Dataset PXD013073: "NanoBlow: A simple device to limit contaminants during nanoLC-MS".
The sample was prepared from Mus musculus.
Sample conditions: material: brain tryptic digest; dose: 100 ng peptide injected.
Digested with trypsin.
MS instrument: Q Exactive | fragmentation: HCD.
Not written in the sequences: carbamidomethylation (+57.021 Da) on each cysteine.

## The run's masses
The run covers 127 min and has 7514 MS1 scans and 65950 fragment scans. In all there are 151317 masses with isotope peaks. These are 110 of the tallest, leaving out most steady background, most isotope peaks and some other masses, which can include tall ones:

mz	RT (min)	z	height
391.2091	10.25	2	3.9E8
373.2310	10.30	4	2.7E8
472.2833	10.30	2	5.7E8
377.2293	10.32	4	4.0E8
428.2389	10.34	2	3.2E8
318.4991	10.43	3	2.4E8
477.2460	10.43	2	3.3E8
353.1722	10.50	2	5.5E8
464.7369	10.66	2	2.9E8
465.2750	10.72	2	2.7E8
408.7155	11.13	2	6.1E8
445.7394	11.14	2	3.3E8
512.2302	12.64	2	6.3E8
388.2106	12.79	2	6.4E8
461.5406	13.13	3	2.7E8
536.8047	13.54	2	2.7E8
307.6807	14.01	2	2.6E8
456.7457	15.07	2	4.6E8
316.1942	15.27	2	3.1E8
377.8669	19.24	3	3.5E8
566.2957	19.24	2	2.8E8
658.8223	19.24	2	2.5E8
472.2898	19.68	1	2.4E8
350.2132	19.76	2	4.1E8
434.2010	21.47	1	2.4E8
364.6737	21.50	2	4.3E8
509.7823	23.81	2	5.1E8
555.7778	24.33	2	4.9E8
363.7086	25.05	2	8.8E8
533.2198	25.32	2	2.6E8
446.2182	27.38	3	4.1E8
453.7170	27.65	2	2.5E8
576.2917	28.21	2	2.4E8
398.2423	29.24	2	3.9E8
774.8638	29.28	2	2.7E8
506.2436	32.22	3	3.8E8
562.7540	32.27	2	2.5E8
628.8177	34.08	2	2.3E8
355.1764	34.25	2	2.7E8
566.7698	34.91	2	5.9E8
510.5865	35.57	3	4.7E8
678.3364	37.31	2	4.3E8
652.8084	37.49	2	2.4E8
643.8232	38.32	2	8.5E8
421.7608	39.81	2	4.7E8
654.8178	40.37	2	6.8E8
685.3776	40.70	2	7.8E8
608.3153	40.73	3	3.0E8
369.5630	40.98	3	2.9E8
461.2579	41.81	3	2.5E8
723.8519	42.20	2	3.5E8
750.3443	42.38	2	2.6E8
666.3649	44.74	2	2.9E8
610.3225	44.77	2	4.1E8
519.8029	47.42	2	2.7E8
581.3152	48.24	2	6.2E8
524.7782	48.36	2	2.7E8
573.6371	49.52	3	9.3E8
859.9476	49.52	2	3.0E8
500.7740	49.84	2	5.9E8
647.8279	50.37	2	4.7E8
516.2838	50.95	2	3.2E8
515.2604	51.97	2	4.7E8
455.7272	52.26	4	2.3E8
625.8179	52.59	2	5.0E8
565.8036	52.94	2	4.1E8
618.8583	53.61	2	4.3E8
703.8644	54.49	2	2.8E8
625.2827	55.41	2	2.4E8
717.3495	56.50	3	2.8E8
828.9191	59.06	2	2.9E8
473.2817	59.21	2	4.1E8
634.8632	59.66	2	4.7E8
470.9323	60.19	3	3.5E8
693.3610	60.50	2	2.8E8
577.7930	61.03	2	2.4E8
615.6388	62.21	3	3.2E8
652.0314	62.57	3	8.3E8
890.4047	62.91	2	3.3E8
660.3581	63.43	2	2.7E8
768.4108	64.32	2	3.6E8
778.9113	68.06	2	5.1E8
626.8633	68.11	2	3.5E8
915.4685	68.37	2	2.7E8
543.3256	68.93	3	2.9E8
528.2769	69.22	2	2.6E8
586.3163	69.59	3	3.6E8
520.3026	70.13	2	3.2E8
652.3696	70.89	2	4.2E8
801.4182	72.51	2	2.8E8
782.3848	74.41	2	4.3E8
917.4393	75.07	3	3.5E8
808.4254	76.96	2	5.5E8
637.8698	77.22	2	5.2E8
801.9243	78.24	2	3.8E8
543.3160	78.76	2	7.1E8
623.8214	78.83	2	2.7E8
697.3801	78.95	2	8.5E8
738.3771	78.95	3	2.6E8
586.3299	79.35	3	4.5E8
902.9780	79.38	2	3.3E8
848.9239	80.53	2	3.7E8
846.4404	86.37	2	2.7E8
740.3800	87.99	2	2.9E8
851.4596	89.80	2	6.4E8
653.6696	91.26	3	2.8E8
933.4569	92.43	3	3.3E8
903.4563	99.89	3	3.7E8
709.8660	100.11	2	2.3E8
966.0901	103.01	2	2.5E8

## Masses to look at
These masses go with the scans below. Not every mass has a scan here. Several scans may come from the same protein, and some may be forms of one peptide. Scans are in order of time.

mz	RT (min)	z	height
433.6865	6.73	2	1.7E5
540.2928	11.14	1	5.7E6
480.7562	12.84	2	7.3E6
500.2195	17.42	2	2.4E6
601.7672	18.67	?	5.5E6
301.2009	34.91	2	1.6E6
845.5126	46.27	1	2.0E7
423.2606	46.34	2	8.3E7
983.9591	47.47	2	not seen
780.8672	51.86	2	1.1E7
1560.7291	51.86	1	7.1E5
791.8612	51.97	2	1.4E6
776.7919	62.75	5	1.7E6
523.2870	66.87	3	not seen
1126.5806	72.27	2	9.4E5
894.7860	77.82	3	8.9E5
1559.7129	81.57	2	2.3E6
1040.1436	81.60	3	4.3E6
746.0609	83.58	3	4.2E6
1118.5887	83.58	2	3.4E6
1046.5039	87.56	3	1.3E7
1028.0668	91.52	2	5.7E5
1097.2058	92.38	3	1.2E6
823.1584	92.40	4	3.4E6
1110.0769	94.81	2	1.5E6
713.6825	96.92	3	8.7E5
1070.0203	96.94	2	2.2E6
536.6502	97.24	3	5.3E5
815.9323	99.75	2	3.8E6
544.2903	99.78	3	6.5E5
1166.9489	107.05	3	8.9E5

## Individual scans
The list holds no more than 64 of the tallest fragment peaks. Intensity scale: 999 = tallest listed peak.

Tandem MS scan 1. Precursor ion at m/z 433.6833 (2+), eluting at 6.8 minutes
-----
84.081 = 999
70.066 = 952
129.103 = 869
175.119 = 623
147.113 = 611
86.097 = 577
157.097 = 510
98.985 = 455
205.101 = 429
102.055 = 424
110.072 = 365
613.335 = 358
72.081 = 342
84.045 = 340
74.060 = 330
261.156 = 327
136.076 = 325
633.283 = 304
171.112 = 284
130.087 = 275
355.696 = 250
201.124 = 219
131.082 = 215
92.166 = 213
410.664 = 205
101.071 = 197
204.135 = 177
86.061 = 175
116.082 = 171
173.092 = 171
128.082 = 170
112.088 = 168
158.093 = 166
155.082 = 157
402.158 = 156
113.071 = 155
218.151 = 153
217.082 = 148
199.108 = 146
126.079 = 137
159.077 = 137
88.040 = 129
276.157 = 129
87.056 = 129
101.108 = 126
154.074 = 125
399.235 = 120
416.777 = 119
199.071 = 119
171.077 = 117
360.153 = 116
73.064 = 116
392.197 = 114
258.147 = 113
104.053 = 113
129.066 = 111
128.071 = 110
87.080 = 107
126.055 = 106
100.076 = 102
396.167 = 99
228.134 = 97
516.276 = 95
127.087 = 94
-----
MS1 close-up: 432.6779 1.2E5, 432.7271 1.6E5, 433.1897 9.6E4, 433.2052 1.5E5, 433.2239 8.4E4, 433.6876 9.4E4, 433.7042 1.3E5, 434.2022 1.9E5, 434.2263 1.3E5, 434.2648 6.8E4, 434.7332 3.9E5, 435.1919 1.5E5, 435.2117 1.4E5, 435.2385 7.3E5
Possible peptides: {"ESEEMGGK": 0.98}
Protein: Microtubule-associated protein 2 (Map2, P20357)
Peak identities:
mz,ion
84.045,imm. E-H2O
84.081,imm. K-NH3
101.108,imm. K
102.055,a1
104.053,imm. M
129.103,y1-H2O
130.087,y1-NH3
147.113,y1
199.071,b2-H2O
204.135,y2
217.082,b2
261.156,y3
360.153,y7-H2O++
392.197,y4

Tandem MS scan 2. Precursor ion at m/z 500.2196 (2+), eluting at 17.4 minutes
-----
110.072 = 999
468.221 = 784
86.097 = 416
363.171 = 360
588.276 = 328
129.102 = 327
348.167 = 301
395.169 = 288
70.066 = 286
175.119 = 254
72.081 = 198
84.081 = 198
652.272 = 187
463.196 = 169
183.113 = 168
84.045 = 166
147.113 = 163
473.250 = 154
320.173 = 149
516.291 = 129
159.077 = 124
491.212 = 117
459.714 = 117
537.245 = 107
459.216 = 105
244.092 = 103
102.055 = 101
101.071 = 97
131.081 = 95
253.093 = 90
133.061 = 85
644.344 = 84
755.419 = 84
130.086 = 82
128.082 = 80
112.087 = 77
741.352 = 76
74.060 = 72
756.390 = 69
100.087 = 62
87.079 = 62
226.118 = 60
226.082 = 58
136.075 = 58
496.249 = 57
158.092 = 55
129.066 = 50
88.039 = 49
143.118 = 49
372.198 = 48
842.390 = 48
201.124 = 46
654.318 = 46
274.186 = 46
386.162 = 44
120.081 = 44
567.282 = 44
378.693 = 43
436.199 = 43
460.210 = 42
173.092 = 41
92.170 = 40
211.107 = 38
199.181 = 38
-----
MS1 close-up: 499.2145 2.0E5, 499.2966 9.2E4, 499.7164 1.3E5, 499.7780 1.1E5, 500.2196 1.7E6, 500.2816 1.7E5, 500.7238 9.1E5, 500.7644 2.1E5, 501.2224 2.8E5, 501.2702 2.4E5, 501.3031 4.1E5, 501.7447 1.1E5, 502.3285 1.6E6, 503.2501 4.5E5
Possible peptides: {"[-17.0265]-QVHDTNM[+15.9949]R": 0.99}
Protein: Synaptic vesicle glycoprotein 2A (Sv2a, Q9JIS5) (or a close relative)
Peak identities:
mz,ion
72.081,imm. V
74.060,imm. T
84.045,a1
88.039,imm. D
101.071,imm. Q
110.072,imm. H
112.087,imm. R-NH3
158.092,y1-NH3
175.119,y1
183.113,a2
211.107,b2
320.173,a3
348.167,b3
363.171,y6-CH4SO++
372.198,y3-CH4SO
386.162,y6-H2O++
395.169,y6++
436.199,y3
463.196,b4
468.221,parent-CH4SO++
473.250,y4-CH4SO
491.212,parent-H2O++
537.245,y4
588.276,y5-CH4SO
652.272,y5

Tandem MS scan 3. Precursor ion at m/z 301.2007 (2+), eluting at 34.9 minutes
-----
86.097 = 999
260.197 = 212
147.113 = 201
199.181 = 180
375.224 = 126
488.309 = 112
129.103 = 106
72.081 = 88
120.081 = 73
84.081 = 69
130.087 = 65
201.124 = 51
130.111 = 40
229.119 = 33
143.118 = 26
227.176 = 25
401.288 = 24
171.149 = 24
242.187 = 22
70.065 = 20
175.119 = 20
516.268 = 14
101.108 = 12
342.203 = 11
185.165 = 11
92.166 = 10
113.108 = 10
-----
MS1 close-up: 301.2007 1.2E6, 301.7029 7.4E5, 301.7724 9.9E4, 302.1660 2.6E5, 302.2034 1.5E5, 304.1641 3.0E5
Possible peptides: not identified

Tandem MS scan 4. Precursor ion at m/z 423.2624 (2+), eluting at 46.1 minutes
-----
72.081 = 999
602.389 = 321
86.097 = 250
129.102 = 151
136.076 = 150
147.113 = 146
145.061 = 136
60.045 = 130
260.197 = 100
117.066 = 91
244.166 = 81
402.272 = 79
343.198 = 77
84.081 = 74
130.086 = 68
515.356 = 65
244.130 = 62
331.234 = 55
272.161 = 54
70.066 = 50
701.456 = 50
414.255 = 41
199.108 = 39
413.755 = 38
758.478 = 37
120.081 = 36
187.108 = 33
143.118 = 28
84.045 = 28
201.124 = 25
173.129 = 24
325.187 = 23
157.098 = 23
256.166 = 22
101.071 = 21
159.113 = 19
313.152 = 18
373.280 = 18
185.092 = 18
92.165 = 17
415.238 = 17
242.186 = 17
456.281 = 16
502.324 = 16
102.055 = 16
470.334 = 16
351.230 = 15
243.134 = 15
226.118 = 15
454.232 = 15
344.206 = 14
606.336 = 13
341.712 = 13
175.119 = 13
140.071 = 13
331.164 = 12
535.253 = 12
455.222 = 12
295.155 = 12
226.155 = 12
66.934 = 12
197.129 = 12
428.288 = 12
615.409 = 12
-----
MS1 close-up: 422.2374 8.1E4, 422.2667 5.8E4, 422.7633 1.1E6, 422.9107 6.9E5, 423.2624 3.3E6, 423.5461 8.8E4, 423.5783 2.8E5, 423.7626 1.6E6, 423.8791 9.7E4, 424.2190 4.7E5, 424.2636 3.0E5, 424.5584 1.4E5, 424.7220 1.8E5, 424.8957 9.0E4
Possible peptides: {"SGVSLAALK": 0.99}
Protein: Histone H1.3 (H1-3, P43277) (or a close relative)
Peak identities:
mz,ion
60.045,a1
72.081,imm. V
84.081,imm. K-NH3
86.097,imm. L/I
117.066,a2
129.102,y1-H2O
130.086,y1-NH3
145.061,b2
147.113,y1
157.098,internal-GV
159.113,internal-VS-CO
173.129,internal-SL-CO
187.108,internal-VS
201.124,internal-SL
226.118,b3-H2O
242.186,y2-H2O
244.130,b3
256.166,internal-LAA
260.197,y2
272.161,internal-SLA
313.152,b4-H2O
331.164,b4
331.234,y3
343.198,internal-SLAA
351.230,y7++
402.272,y4
414.255,parent-H2O++
515.356,y5
602.389,y6
701.456,y7
758.478,y8

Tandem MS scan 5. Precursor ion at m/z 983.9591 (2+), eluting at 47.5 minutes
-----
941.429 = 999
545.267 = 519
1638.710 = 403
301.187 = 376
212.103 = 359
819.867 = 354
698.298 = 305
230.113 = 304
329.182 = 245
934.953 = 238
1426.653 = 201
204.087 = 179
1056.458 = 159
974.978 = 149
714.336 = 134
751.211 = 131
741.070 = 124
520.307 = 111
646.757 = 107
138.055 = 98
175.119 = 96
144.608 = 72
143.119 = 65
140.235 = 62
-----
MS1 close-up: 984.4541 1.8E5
Possible peptides: {"ASAVPDPSSVDPPSDPSADR": 0.90}
Protein: APC membrane recruitment protein 2 (Amer2, Q8CCJ4)
Peak identities:
mz,ion
175.119,y1
212.103,b3-H2O
230.113,b3
301.187,a4
329.182,b4
545.267,y5
819.867,y16++
941.429,y9
1056.458,y10
1426.653,y14
1638.710,y16

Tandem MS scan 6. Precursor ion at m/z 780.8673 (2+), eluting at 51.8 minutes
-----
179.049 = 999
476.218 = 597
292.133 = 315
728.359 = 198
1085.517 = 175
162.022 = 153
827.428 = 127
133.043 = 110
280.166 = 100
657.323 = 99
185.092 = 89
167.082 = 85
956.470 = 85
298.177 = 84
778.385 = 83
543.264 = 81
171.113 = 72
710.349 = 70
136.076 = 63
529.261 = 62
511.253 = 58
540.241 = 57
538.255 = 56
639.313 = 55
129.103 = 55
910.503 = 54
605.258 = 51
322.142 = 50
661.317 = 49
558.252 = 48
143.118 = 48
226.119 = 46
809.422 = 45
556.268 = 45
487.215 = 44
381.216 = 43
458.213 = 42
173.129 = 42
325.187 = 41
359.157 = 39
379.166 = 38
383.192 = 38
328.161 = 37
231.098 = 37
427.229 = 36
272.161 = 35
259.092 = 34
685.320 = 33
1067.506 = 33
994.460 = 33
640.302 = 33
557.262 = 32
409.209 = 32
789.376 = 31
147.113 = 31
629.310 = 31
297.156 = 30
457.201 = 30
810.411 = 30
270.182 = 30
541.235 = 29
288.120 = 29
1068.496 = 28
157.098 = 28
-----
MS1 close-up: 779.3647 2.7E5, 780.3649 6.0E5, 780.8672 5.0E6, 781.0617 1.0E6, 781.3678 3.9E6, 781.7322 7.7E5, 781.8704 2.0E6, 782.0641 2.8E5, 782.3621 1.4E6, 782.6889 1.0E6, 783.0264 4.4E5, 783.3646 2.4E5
Possible peptides: {"AVTEGAQAVEEPSIC": 0.99}
Protein: NADH-ubiquinone oxidoreductase 75 kDa subunit, mitochondrial (Ndufs1, Q91VD9)
Peak identities:
mz,ion
133.043,imm. C(cam)
143.118,a2
157.098,internal-PS-CO
167.082,internal-PS-H2O
171.113,b2
179.049,y1
185.092,internal-PS
231.098,internal-TE
259.092,internal-EE
272.161,b3
280.166,internal-PSI-H2O
288.120,internal-TEG
292.133,y2
298.177,internal-PSI
328.161,internal-GAQA
359.157,internal-TEGA
379.166,y3
383.192,b4-H2O
458.213,y4-H2O
476.218,y4
511.253,b6-H2O
529.261,b6
605.258,y5
639.313,b7-H2O
657.323,b7
710.349,b8-H2O
728.359,b8
809.422,b9-H2O
827.428,b9
956.470,b10
1067.506,b11-H2O
1068.496,b11-NH3
1085.517,b11

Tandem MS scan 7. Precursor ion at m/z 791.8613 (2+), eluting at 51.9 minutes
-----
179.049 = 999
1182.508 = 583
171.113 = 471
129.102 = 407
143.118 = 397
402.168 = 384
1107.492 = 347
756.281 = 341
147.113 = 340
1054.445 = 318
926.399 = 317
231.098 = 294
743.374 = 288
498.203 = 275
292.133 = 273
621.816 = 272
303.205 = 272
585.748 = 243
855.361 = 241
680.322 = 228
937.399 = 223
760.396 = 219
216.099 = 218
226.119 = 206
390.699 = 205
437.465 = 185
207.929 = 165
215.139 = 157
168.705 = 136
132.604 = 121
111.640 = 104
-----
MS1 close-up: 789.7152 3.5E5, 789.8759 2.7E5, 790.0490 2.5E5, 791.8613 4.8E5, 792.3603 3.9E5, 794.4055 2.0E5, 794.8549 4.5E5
Against scan 6, the neutral mass is about 21.99 Da heavier. Recurring here: scan 6's b2, y1 and y2. Moved by the same mass: scan 6's b11 to 1107.492.
Possible peptides: {"AVTEGAQAVEEPSIC with a sodium ion in place of a proton (+21.982 Da) (unlocalised)": 0.90}
Protein: NADH-ubiquinone oxidoreductase 75 kDa subunit, mitochondrial (Ndufs1, Q91VD9)
Peak identities:
mz,ion
143.118,a2
171.113,b2
179.049,y1
231.098,internal-TE
292.133,y2
756.281,y6
855.361,y7
926.399,y8
1054.445,y9
1107.492,b11
1182.508,y11

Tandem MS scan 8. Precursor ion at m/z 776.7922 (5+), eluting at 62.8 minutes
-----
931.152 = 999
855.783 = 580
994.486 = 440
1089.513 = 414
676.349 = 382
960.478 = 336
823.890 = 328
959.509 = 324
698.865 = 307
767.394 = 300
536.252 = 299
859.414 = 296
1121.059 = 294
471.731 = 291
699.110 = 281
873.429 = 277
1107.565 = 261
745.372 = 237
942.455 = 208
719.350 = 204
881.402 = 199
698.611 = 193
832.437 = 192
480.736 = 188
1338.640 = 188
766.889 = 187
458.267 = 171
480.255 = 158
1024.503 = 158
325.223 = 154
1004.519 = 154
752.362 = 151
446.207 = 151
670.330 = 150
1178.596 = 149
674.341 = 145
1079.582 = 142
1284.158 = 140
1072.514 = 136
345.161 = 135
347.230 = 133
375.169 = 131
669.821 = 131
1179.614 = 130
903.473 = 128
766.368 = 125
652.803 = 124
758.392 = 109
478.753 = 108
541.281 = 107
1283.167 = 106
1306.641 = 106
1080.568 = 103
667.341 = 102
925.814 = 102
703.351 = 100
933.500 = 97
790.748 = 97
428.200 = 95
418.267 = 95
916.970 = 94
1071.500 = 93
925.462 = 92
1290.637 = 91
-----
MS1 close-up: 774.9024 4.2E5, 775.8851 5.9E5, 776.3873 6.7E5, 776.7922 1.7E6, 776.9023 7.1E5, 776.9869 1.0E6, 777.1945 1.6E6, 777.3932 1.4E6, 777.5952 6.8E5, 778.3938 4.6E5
Possible peptides: {"KTEVSEANTEPEPVKPEGLVVN[+0.9840]GKEEEPSVEEALSK": 0.85}
Protein: Beta-adducin (Add2, Q9QYB8)
Peak identities:
mz,ion
325.223,internal-PVK
347.230,y3
418.267,y4
458.267,b4
471.731,b9-H2O++
480.255,y9++
480.736,b9++
536.252,b10-H2O++
674.341,b6
676.349,y6
745.372,b7
758.392,y7-NH3
766.368,y14++
823.890,y15++
855.783,y24+++
859.414,b8
873.429,y16++
931.152,y26+++
942.455,b9-H2O
959.509,y9
960.478,b9
1071.500,b10-H2O
1089.513,b10
1121.059,y21++
1283.167,y24++

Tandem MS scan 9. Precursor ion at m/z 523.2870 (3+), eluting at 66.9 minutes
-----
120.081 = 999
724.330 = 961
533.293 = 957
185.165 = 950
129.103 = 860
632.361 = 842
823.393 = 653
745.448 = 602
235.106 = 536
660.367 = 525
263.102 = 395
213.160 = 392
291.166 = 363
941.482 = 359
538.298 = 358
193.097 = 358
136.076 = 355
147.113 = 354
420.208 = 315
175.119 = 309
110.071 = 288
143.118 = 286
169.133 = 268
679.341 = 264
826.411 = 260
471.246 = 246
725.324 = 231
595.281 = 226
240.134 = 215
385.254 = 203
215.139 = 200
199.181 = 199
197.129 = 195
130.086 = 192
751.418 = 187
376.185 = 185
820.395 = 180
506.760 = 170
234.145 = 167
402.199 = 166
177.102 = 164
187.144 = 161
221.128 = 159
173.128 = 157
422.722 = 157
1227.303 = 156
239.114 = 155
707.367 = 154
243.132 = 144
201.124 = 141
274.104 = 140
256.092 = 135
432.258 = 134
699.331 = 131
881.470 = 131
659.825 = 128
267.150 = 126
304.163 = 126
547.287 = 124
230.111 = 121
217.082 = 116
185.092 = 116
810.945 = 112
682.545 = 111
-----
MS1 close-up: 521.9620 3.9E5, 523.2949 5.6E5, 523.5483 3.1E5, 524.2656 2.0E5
Possible peptides: {"THDGLAEVLVLEGSK": 0.99}
Protein: APC membrane recruitment protein 2 (Amer2, Q8CCJ4)
Peak identities:
mz,ion
110.071,imm. H
129.103,y1-H2O
130.086,y1-NH3
147.113,y1
234.145,y2
239.114,b2
256.092,internal-EGS-H2O
267.150,y5++
274.104,internal-EGS
291.166,y3
402.199,y4-H2O
420.208,y4
533.293,y5
595.281,b6
632.361,y6
724.330,b7
745.448,y7
823.393,b8

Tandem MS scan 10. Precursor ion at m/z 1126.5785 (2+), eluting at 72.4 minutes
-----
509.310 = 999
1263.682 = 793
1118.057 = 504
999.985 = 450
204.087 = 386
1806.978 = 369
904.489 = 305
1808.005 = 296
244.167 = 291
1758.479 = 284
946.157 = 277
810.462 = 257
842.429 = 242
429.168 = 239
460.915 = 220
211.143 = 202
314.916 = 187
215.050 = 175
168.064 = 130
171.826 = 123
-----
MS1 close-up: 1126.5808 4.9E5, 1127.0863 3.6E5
Possible peptides: {"QSTEPSIVM[+15.9949]PSIGLSAEPPAPK": 0.60}
Protein: Microtubule-associated protein 2 (Map2, P20357), if the peptide is right
Peak identities:
mz,ion
244.167,y2
429.168,b4-NH3
509.310,y5
842.429,b8
1806.978,y18

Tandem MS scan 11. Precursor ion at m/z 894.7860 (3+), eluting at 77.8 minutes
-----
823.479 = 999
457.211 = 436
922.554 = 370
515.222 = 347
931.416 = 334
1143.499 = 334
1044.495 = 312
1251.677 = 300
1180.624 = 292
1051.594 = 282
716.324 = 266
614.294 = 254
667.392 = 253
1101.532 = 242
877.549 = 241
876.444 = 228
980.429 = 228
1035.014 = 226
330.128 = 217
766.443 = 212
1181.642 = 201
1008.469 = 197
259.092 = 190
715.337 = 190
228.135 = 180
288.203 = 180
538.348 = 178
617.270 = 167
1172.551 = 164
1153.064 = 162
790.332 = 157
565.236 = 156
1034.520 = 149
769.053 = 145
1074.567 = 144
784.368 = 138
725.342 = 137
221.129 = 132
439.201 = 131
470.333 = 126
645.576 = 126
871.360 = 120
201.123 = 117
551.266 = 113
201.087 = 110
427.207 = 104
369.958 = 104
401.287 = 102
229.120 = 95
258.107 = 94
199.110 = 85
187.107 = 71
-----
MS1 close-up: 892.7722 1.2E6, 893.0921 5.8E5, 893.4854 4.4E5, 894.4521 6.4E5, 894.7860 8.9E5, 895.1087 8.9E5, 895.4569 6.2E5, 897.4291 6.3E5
Possible peptides: not identified

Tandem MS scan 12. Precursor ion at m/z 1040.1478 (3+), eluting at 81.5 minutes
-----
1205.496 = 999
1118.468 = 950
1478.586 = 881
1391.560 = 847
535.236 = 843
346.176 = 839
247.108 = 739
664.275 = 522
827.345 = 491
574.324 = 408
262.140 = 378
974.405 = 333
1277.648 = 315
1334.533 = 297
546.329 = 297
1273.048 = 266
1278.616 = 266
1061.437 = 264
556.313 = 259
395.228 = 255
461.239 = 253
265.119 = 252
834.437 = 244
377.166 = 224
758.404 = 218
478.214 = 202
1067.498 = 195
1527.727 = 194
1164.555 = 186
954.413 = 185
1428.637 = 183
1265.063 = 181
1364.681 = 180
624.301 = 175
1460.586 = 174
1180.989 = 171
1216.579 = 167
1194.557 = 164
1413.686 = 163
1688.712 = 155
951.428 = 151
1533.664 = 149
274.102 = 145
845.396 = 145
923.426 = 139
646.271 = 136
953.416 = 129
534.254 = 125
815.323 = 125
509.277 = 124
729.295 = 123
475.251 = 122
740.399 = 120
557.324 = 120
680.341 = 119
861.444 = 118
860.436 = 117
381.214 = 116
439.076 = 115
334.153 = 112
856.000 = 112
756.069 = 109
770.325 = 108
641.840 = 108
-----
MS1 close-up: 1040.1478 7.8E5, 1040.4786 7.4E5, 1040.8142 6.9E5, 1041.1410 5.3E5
Possible peptides: {"YTVPLPSPVQDSENLSGESGSFYEGTDDK": 0.99}
Protein: Microtubule-associated protein 2 (Map2, P20357)
Peak identities:
mz,ion
247.108,b2-H2O
262.140,y2
265.119,b2
274.102,internal-SGE
346.176,b3-H2O
377.166,y3
381.214,internal-PSPV
395.228,internal-PLPS
461.239,b4
478.214,y4
535.236,y5
546.329,a5
556.313,b5-H2O
574.324,b5
624.301,internal-PSPVQD
646.271,y6-H2O
664.275,y6
740.399,b7-H2O
758.404,b7
827.345,y7
974.405,y8
1061.437,y9
1118.468,y10
1180.989,y22++
1205.496,y11
1273.048,y24++
1334.533,y12
1391.560,y13
1413.686,b13
1460.586,y14-H2O
1478.586,y14
1527.727,b14
1688.712,y16-NH3

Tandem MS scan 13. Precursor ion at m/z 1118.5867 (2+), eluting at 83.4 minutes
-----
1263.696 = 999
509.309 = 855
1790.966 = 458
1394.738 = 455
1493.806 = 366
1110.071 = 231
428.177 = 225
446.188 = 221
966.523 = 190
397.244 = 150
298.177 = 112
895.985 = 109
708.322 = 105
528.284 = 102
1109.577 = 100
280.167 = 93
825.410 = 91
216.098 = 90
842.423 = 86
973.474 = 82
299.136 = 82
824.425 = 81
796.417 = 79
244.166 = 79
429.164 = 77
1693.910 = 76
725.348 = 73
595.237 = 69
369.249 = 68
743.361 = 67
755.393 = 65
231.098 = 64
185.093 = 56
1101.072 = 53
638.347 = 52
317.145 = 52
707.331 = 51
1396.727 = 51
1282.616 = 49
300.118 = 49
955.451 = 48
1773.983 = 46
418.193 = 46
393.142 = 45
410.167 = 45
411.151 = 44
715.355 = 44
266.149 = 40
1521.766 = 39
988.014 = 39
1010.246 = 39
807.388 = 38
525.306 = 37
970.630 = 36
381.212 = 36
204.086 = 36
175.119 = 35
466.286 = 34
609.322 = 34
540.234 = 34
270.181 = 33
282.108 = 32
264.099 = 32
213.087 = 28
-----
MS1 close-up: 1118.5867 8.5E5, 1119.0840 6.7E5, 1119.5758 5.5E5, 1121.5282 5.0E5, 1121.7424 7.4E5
Possible peptides: {"QSTEPSIVMPSIGLSAEPPAPK": 0.99}
Protein: Microtubule-associated protein 2 (Map2, P20357)
Peak identities:
mz,ion
185.093,internal-PS
213.087,internal-TE-H2O
216.098,b2
231.098,internal-TE
244.166,y2
266.149,internal-PPA
298.177,y3-NH3
299.136,b3-H2O
300.118,b3-NH3
317.145,b3
397.244,internal-PSIV
418.193,a4
428.177,b4-H2O
429.164,b4-NH3
446.188,b4
509.309,y5
528.284,internal-PSIVM
638.347,y6
725.348,b7-H2O
743.361,b7
796.417,y8
824.425,b8-H2O
825.410,b8-NH3
842.423,b8
895.985,y18++
955.451,b9-H2O
966.523,y10
973.474,b9
1109.577,parent-H2O++
1110.071,parent-NH3++
1263.696,y13
1394.738,y14
1493.806,y15
1693.910,y17
1790.966,y18

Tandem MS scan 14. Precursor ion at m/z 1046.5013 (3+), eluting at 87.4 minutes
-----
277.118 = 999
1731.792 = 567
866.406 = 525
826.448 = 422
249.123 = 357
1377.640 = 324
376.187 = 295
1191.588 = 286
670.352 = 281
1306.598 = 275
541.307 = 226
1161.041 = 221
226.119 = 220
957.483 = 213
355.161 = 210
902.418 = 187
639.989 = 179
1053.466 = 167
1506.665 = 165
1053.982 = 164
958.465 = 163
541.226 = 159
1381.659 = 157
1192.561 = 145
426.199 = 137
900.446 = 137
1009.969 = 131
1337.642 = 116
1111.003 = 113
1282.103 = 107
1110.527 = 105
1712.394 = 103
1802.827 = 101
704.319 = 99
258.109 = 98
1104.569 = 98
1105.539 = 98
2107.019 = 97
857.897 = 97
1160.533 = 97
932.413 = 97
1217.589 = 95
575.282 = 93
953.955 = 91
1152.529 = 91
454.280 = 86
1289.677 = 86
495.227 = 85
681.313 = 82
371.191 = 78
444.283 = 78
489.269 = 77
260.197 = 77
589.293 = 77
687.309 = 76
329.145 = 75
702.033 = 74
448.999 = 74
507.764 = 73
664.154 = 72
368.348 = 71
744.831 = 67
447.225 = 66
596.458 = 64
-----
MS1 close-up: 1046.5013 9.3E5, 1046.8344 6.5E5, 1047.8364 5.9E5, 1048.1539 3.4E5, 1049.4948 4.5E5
Possible peptides: unidentified

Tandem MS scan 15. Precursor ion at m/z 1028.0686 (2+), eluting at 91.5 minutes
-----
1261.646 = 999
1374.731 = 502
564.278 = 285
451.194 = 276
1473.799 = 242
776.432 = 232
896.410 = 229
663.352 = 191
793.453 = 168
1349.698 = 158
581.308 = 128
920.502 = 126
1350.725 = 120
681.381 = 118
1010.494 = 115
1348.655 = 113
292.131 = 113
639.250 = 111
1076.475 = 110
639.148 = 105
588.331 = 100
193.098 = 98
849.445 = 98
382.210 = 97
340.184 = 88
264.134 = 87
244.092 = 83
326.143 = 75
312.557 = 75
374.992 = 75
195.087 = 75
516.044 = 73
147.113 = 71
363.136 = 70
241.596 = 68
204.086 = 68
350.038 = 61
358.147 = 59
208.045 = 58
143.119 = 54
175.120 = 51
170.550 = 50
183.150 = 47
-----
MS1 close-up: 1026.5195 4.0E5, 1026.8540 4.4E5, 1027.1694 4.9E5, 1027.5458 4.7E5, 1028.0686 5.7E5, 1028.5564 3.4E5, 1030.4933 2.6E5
Possible peptides: {"AAGPGNLVLPGSLTASLECVK as its M+1 isotope": 0.60}
Protein: APC membrane recruitment protein 2 (Amer2, Q8CCJ4), if the peptide is right
Peak identities:
mz,ion
147.113,y1
326.143,internal-GPGN
382.210,internal-PGNL
451.194,b6-NH3
564.278,b7-NH3
581.308,b7
663.352,b8-NH3
776.432,b9-NH3
793.453,b9
1261.646,y12
1374.731,y13
1473.799,y14

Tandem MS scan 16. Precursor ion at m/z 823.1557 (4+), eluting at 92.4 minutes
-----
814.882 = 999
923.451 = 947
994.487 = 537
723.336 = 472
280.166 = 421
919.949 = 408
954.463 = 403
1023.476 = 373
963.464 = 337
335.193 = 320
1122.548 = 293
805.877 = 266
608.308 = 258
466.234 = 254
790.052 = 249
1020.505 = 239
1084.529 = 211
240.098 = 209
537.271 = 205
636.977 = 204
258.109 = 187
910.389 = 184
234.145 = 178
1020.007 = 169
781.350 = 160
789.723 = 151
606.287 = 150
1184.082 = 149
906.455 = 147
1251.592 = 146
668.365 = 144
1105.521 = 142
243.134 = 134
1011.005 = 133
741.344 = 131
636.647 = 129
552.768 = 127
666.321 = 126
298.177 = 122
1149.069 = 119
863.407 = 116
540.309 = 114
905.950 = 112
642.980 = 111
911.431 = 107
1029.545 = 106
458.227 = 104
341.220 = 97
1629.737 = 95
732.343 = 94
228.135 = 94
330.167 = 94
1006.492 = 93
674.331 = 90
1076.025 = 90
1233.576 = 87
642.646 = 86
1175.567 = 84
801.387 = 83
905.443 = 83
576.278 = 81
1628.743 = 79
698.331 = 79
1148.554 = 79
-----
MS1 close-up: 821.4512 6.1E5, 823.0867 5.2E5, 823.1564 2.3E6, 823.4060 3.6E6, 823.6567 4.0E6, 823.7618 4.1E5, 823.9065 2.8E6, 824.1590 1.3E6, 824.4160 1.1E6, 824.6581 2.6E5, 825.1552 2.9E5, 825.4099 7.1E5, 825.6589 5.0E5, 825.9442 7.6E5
Possible peptides: {"GQEHTIDELKQDSFPISLEQAVTDAAMTSK": 0.99}
Protein: Microtubule-associated protein 2 (Map2, P20357)
Peak identities:
mz,ion
234.145,y2
240.098,internal-QE-H2O
243.134,internal-EL
258.109,internal-QE
280.166,internal-PIS-H2O
298.177,internal-PIS
330.167,internal-TID
335.193,y3
458.227,internal-SLEQ
466.234,y4
537.271,y5
552.768,y11-H2O++
608.308,y6
642.646,b17+++
642.980,b17+++ 13C
666.321,b6
668.365,internal-PISLEQ
674.331,y13-NH3++
723.336,y7
732.343,b13-H2O++
741.344,b13++
781.350,b7
789.723,b21+++
790.052,b21+++ 13C
805.877,b14-H2O++
814.882,b14++
863.407,b15++
905.443,y9-H2O
910.389,b8
911.431,b16-NH3++
919.949,b16++
923.451,y9
954.463,b17-H2O++
963.464,b17++
994.487,y10
1011.005,b18-H2O++
1020.007,b18++
1020.505,b18++ 13C
1023.476,b9
1076.025,b19-NH3++
1084.529,b19++
1105.521,y11-NH3
1122.548,y11
1148.554,b20++
1175.567,b21-NH3++
1184.082,b21++
1233.576,y12-H2O
1251.592,y12
1628.743,b14
1629.737,b14 13C

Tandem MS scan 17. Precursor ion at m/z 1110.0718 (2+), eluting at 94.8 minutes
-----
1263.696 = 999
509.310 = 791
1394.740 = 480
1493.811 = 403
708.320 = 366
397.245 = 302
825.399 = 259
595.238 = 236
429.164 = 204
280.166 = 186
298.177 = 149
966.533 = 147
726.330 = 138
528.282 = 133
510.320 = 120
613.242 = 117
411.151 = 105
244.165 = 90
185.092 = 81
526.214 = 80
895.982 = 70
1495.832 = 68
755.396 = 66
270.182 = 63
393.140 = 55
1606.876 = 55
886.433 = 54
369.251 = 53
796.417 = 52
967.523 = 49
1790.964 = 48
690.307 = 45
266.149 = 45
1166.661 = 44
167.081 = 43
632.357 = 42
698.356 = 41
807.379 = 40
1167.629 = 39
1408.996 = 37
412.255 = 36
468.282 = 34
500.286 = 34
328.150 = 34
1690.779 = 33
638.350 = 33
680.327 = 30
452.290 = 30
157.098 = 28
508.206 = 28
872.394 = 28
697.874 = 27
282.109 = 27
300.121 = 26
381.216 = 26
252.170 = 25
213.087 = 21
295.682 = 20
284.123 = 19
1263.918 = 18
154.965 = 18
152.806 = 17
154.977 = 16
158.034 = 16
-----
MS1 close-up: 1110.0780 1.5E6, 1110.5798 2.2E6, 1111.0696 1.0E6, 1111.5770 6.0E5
Compared with scan 13, this peptide measures about 17.03 Da lighter. Shared peaks include scan 13's y6, y8, y10, y13, y14, y15, y18 and y18++. Moved by the same mass: scan 13's b3 to 300.121, b4 to 429.164, b7 to 726.330, b8 to 825.399.
Possible peptides: {"[-17.0265]-QSTEPSIVMPSIGLSAEPPAPK": 0.99}
Protein: Microtubule-associated protein 2 (Map2, P20357)
Peak identities:
mz,ion
157.098,internal-PS-CO
167.081,internal-PS-H2O
185.092,internal-PS
244.165,y2
266.149,internal-PPA
282.109,b3-H2O
298.177,y3-NH3
300.121,b3
328.150,internal-TEP
397.245,internal-PSIV
411.151,b4-H2O
412.255,y4
429.164,b4
468.282,internal-PSIGL
508.206,b5-H2O
509.310,y5
526.214,b5
528.282,internal-PSIVM
595.238,b6-H2O
613.242,b6
632.357,y13++
638.350,y6
697.874,y14++
708.320,b7-H2O
726.330,b7
796.417,y8
807.379,b8-H2O
825.399,b8
895.982,y18++
966.533,y10
1166.661,y12
1263.696,y13
1394.740,y14
1493.811,y15
1606.876,y16
1790.964,y18

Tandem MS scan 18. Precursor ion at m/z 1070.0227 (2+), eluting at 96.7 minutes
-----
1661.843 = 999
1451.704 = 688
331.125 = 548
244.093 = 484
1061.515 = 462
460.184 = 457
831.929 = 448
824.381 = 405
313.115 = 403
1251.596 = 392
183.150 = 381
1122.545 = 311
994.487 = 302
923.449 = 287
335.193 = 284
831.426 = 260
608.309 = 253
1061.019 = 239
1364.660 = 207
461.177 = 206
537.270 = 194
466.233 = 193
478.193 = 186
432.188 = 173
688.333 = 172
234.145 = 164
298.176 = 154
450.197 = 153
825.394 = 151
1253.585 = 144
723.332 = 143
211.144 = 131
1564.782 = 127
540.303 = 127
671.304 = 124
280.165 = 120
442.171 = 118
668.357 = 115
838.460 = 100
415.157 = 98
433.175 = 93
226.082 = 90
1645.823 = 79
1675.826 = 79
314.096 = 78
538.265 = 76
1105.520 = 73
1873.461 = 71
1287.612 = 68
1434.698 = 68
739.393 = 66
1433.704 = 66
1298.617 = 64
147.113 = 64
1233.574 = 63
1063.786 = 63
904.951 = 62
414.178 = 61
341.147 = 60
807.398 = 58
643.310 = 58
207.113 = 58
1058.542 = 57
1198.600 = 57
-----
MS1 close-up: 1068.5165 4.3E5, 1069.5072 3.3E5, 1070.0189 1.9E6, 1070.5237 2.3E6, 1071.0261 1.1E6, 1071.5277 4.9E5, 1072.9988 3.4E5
Against scan 16, the neutral mass is about 1150.56 Da lighter. Shared peaks include that scan's y4, y5, y6, y7, y9, y10, y11 and y12.
Possible peptides: {"QDSFPISLEQAVTDAAMTSK": 0.99}
Protein: Microtubule-associated protein 2 (Map2, P20357)
Peak identities:
mz,ion
147.113,y1
183.150,internal-PI-CO
211.144,internal-PI
226.082,b2-H2O
234.145,y2
244.093,b2
280.165,internal-PIS-H2O
298.176,internal-PIS
313.115,b3-H2O
314.096,b3-NH3
331.125,b3
335.193,y3
450.197,a4
460.184,b4-H2O
466.233,y4
478.193,b4
537.270,y5
540.303,internal-PISLE
608.309,y6
668.357,internal-PISLEQ
671.304,b6-NH3
688.333,b6
723.332,y7
824.381,y8
831.426,y16++
831.929,y16++ 13C
904.951,y17++
923.449,y9
994.487,y10
1061.019,parent-H2O++
1061.515,parent-H2O++ 13C
1105.520,y11-NH3
1122.545,y11
1233.574,y12-H2O
1251.596,y12
1298.617,b12-NH3
1433.704,y14-H2O
1434.698,y14-H2O 13C
1451.704,y14
1564.782,y15
1661.843,y16

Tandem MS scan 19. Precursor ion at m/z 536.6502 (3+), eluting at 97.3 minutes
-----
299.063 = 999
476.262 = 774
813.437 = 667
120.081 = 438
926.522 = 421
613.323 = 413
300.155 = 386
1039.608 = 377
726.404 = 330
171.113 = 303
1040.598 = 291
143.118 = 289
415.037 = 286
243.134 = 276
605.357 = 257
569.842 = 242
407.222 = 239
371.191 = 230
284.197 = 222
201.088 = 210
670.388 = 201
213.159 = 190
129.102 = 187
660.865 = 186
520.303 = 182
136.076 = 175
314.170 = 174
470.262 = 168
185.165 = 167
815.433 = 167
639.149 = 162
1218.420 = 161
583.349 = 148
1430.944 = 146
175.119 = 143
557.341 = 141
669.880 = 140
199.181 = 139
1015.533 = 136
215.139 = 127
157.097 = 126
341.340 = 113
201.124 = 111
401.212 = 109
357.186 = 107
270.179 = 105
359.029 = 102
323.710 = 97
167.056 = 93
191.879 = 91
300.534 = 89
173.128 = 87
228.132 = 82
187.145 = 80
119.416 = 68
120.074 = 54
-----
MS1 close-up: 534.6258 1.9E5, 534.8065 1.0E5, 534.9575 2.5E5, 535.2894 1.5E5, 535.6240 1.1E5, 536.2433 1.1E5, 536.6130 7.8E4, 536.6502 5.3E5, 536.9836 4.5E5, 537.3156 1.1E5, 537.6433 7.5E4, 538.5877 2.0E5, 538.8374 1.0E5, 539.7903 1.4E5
Possible peptides: {"VGLEAVLLSLHPGFR": 0.99}
Protein: GDP-D-glucose phosphorylase 1 (Gdpgp1, Q3TLS3)
Peak identities:
mz,ion
120.081,imm. F
129.102,a2
143.118,internal-GL-CO
157.097,b2
171.113,internal-GL
173.128,internal-LS-CO
175.119,y1
185.165,internal-VL-CO
201.088,internal-EA
201.124,internal-LS
213.159,internal-VL
215.139,internal-LE-CO
243.134,internal-LE
270.179,b3
284.197,internal-AVL
300.155,internal-GLE
314.170,internal-LEA
371.191,internal-GLEA
407.222,y7++
470.262,b5
476.262,y4
520.303,y9++
569.842,y10++
605.357,y11++
613.323,y5
669.880,y12++
670.388,y12++ 13C
726.404,y6
813.437,y7
926.522,y8
1039.608,y9

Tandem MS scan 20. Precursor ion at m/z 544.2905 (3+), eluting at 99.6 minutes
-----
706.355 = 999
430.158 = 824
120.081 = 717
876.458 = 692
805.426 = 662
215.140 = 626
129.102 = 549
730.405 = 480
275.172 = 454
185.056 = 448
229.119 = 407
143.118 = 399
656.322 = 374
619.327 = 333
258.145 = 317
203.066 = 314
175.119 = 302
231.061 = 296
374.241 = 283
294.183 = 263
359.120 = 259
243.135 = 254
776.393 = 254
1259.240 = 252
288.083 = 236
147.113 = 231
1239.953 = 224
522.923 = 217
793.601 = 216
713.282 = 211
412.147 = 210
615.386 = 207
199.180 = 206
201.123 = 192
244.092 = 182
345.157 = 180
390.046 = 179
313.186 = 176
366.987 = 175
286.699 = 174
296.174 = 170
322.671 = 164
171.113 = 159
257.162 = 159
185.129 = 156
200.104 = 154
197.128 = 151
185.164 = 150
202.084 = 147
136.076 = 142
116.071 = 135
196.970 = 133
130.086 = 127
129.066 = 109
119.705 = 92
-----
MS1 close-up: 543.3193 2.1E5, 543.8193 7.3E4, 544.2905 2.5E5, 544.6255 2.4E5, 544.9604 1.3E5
Possible peptides: {"DDGAAILVAVSNMVQK": 0.99}
Protein: NADH-ubiquinone oxidoreductase 75 kDa subunit, mitochondrial (Ndufs1, Q91VD9)
Peak identities:
mz,ion
129.066,internal-GA
129.102,y1-H2O
130.086,y1-NH3
143.118,internal-VA-CO
147.113,y1
171.113,internal-VA
185.129,internal-AI
200.104,internal-GAA
202.084,internal-SN
203.066,a2
231.061,b2
244.092,internal-DGA
257.162,y2-H2O
258.145,y2-NH3
275.172,y2
288.083,b3
313.186,internal-GAAI
345.157,internal-NMV
359.120,b4
374.241,y3
412.147,b5-H2O
430.158,b5
619.327,y5
656.322,b7
706.355,y6
805.426,y7
876.458,y8

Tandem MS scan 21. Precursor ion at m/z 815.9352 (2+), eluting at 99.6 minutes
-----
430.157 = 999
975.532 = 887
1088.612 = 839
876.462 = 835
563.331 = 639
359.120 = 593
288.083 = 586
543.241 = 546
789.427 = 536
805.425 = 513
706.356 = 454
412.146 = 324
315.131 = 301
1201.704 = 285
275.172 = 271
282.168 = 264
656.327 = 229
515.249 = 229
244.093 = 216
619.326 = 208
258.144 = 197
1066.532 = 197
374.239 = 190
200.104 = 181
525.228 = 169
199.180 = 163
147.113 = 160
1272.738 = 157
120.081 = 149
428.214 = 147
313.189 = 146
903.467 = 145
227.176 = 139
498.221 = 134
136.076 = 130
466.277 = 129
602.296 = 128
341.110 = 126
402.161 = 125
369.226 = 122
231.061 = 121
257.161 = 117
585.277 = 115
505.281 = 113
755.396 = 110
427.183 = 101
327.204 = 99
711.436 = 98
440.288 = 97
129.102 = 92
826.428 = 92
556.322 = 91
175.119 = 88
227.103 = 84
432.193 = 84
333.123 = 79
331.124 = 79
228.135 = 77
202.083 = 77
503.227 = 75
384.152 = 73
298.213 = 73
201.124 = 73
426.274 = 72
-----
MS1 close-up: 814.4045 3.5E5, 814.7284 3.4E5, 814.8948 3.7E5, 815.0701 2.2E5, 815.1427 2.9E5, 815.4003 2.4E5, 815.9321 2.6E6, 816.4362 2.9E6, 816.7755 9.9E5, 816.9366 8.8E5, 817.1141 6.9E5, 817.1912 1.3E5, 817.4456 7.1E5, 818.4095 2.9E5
The same neutral mass as scan 20, at another charge and at about the same time. The peaks in common include that scan's b7, y1, y2, y3, y5, y6, y7 and y8.
Possible peptides: {"DDGAAILVAVSNMVQK": 0.99}
Protein: NADH-ubiquinone oxidoreductase 75 kDa subunit, mitochondrial (Ndufs1, Q91VD9)
Peak identities:
mz,ion
129.102,y1-H2O
147.113,y1
199.180,internal-IL-CO
200.104,internal-GAA
202.083,internal-SN
227.176,internal-IL
228.135,internal-VQ
231.061,b2
244.093,internal-DGA
257.161,y2-H2O
258.144,y2-NH3
275.172,y2
288.083,b3
298.213,internal-AIL
313.189,internal-GAAI
315.131,internal-DGAA
331.124,a4
333.123,internal-SNM
341.110,b4-H2O
359.120,b4
374.239,y3
402.161,a5
412.146,b5-H2O
430.157,b5
432.193,internal-VSNM
505.281,y4
515.249,a6
525.228,b6-H2O
543.241,b6
602.296,y5-NH3
619.326,y5
656.327,b7
706.356,y6
755.396,b8
805.425,y7
826.428,b9
876.462,y8
975.532,y9
1088.612,y10
1201.704,y11
1272.738,y12

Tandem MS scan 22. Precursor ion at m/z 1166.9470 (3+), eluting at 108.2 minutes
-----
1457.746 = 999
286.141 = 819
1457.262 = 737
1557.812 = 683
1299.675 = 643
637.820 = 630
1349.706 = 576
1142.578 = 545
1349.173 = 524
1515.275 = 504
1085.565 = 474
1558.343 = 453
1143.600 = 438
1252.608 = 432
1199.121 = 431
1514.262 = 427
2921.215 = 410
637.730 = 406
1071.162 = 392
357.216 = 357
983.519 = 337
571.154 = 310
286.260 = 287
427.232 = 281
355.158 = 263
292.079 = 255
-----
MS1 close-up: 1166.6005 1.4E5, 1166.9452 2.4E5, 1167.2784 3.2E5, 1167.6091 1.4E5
Possible peptides: {"VADVSISEVTTLLGNVHSPVVEGYVGEN[+0.9840]ISGEVK": 0.50}
Protein: Microtubule-associated protein 2 (Map2, P20357), if the peptide is right
Peak identities:
mz,ion
286.141,b3
357.216,y3-H2O
1142.578,y22++
1143.600,b23-H2O++
1199.121,y23++
1252.608,y12
1349.706,y26++
1457.746,y28++
1557.812,y30++

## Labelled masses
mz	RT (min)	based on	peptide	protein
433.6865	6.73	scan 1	ESEEMGGK	Map2
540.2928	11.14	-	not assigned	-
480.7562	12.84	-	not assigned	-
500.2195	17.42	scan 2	[-17.0265]-QVHDTNM[+15.9949]R	Sv2a (or a close relative)
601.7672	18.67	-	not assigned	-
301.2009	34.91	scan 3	not assigned	-
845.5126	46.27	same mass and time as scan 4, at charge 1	SGVSLAALK	H1-3 (or a close relative)
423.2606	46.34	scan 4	SGVSLAALK	H1-3 (or a close relative)
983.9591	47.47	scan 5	ASAVPDPSSVDPPSDPSADR	Amer2
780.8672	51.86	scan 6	AVTEGAQAVEEPSIC	Ndufs1
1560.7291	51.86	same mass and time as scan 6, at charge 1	AVTEGAQAVEEPSIC	Ndufs1
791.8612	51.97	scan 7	AVTEGAQAVEEPSIC and a sodium ion in place of a proton (+21.982 Da), position not fixed by the fragments	Ndufs1
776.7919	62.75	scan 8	KTEVSEANTEPEPVKPEGLVVN[+0.9840]GKEEEPSVEEALSK	Add2
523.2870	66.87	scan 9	THDGLAEVLVLEGSK	Amer2
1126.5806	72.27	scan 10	QSTEPSIVM[+15.9949]PSIGLSAEPPAPK (uncertain)	Map2, if the peptide is right
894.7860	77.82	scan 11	not assigned	-
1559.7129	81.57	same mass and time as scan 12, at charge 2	YTVPLPSPVQDSENLSGESGSFYEGTDDK	Map2
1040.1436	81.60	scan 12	YTVPLPSPVQDSENLSGESGSFYEGTDDK	Map2
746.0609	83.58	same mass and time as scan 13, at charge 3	QSTEPSIVMPSIGLSAEPPAPK	Map2
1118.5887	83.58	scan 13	QSTEPSIVMPSIGLSAEPPAPK	Map2
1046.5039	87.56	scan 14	not assigned	-
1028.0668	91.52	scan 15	AAGPGNLVLPGSLTASLECVK as its M+1 isotope (uncertain)	Amer2, if the peptide is right
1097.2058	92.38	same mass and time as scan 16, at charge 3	GQEHTIDELKQDSFPISLEQAVTDAAMTSK	Map2
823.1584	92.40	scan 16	GQEHTIDELKQDSFPISLEQAVTDAAMTSK	Map2
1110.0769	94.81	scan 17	[-17.0265]-QSTEPSIVMPSIGLSAEPPAPK	Map2
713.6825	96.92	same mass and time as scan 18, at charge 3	QDSFPISLEQAVTDAAMTSK	Map2
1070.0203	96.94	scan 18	QDSFPISLEQAVTDAAMTSK	Map2
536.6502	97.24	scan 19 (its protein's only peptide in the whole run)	VGLEAVLLSLHPGFR	Gdpgp1 (rests on one peptide)
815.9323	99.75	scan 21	DDGAAILVAVSNMVQK	Ndufs1
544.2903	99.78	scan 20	DDGAAILVAVSNMVQK	Ndufs1
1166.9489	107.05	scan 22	VADVSISEVTTLLGNVHSPVVEGYVGEN[+0.9840]ISGEVK (uncertain)	Map2, if the peptide is right

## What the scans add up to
- Scans 1, 12, 13, 16, 17 and 18: 5 peptides of Microtubule-associated protein 2 (Map2, P20357). These scans cover residues 237-258, 484-513, 877-905 and 981-988 of its 1828 residues. Scans 10 and 22 may belong here too.
- Scans 5 and 9: 2 peptides of APC membrane recruitment protein 2 (Amer2, Q8CCJ4). These scans cover residues 100-114 and 343-362 of its 672 residues. Scan 15 may belong here too.
- Scans 6, 7, 20 and 21: 2 peptides of NADH-ubiquinone oxidoreductase 75 kDa subunit, mitochondrial (Ndufs1, Q91VD9). These scans cover residues 484-499 and 713-727 of its 727 residues.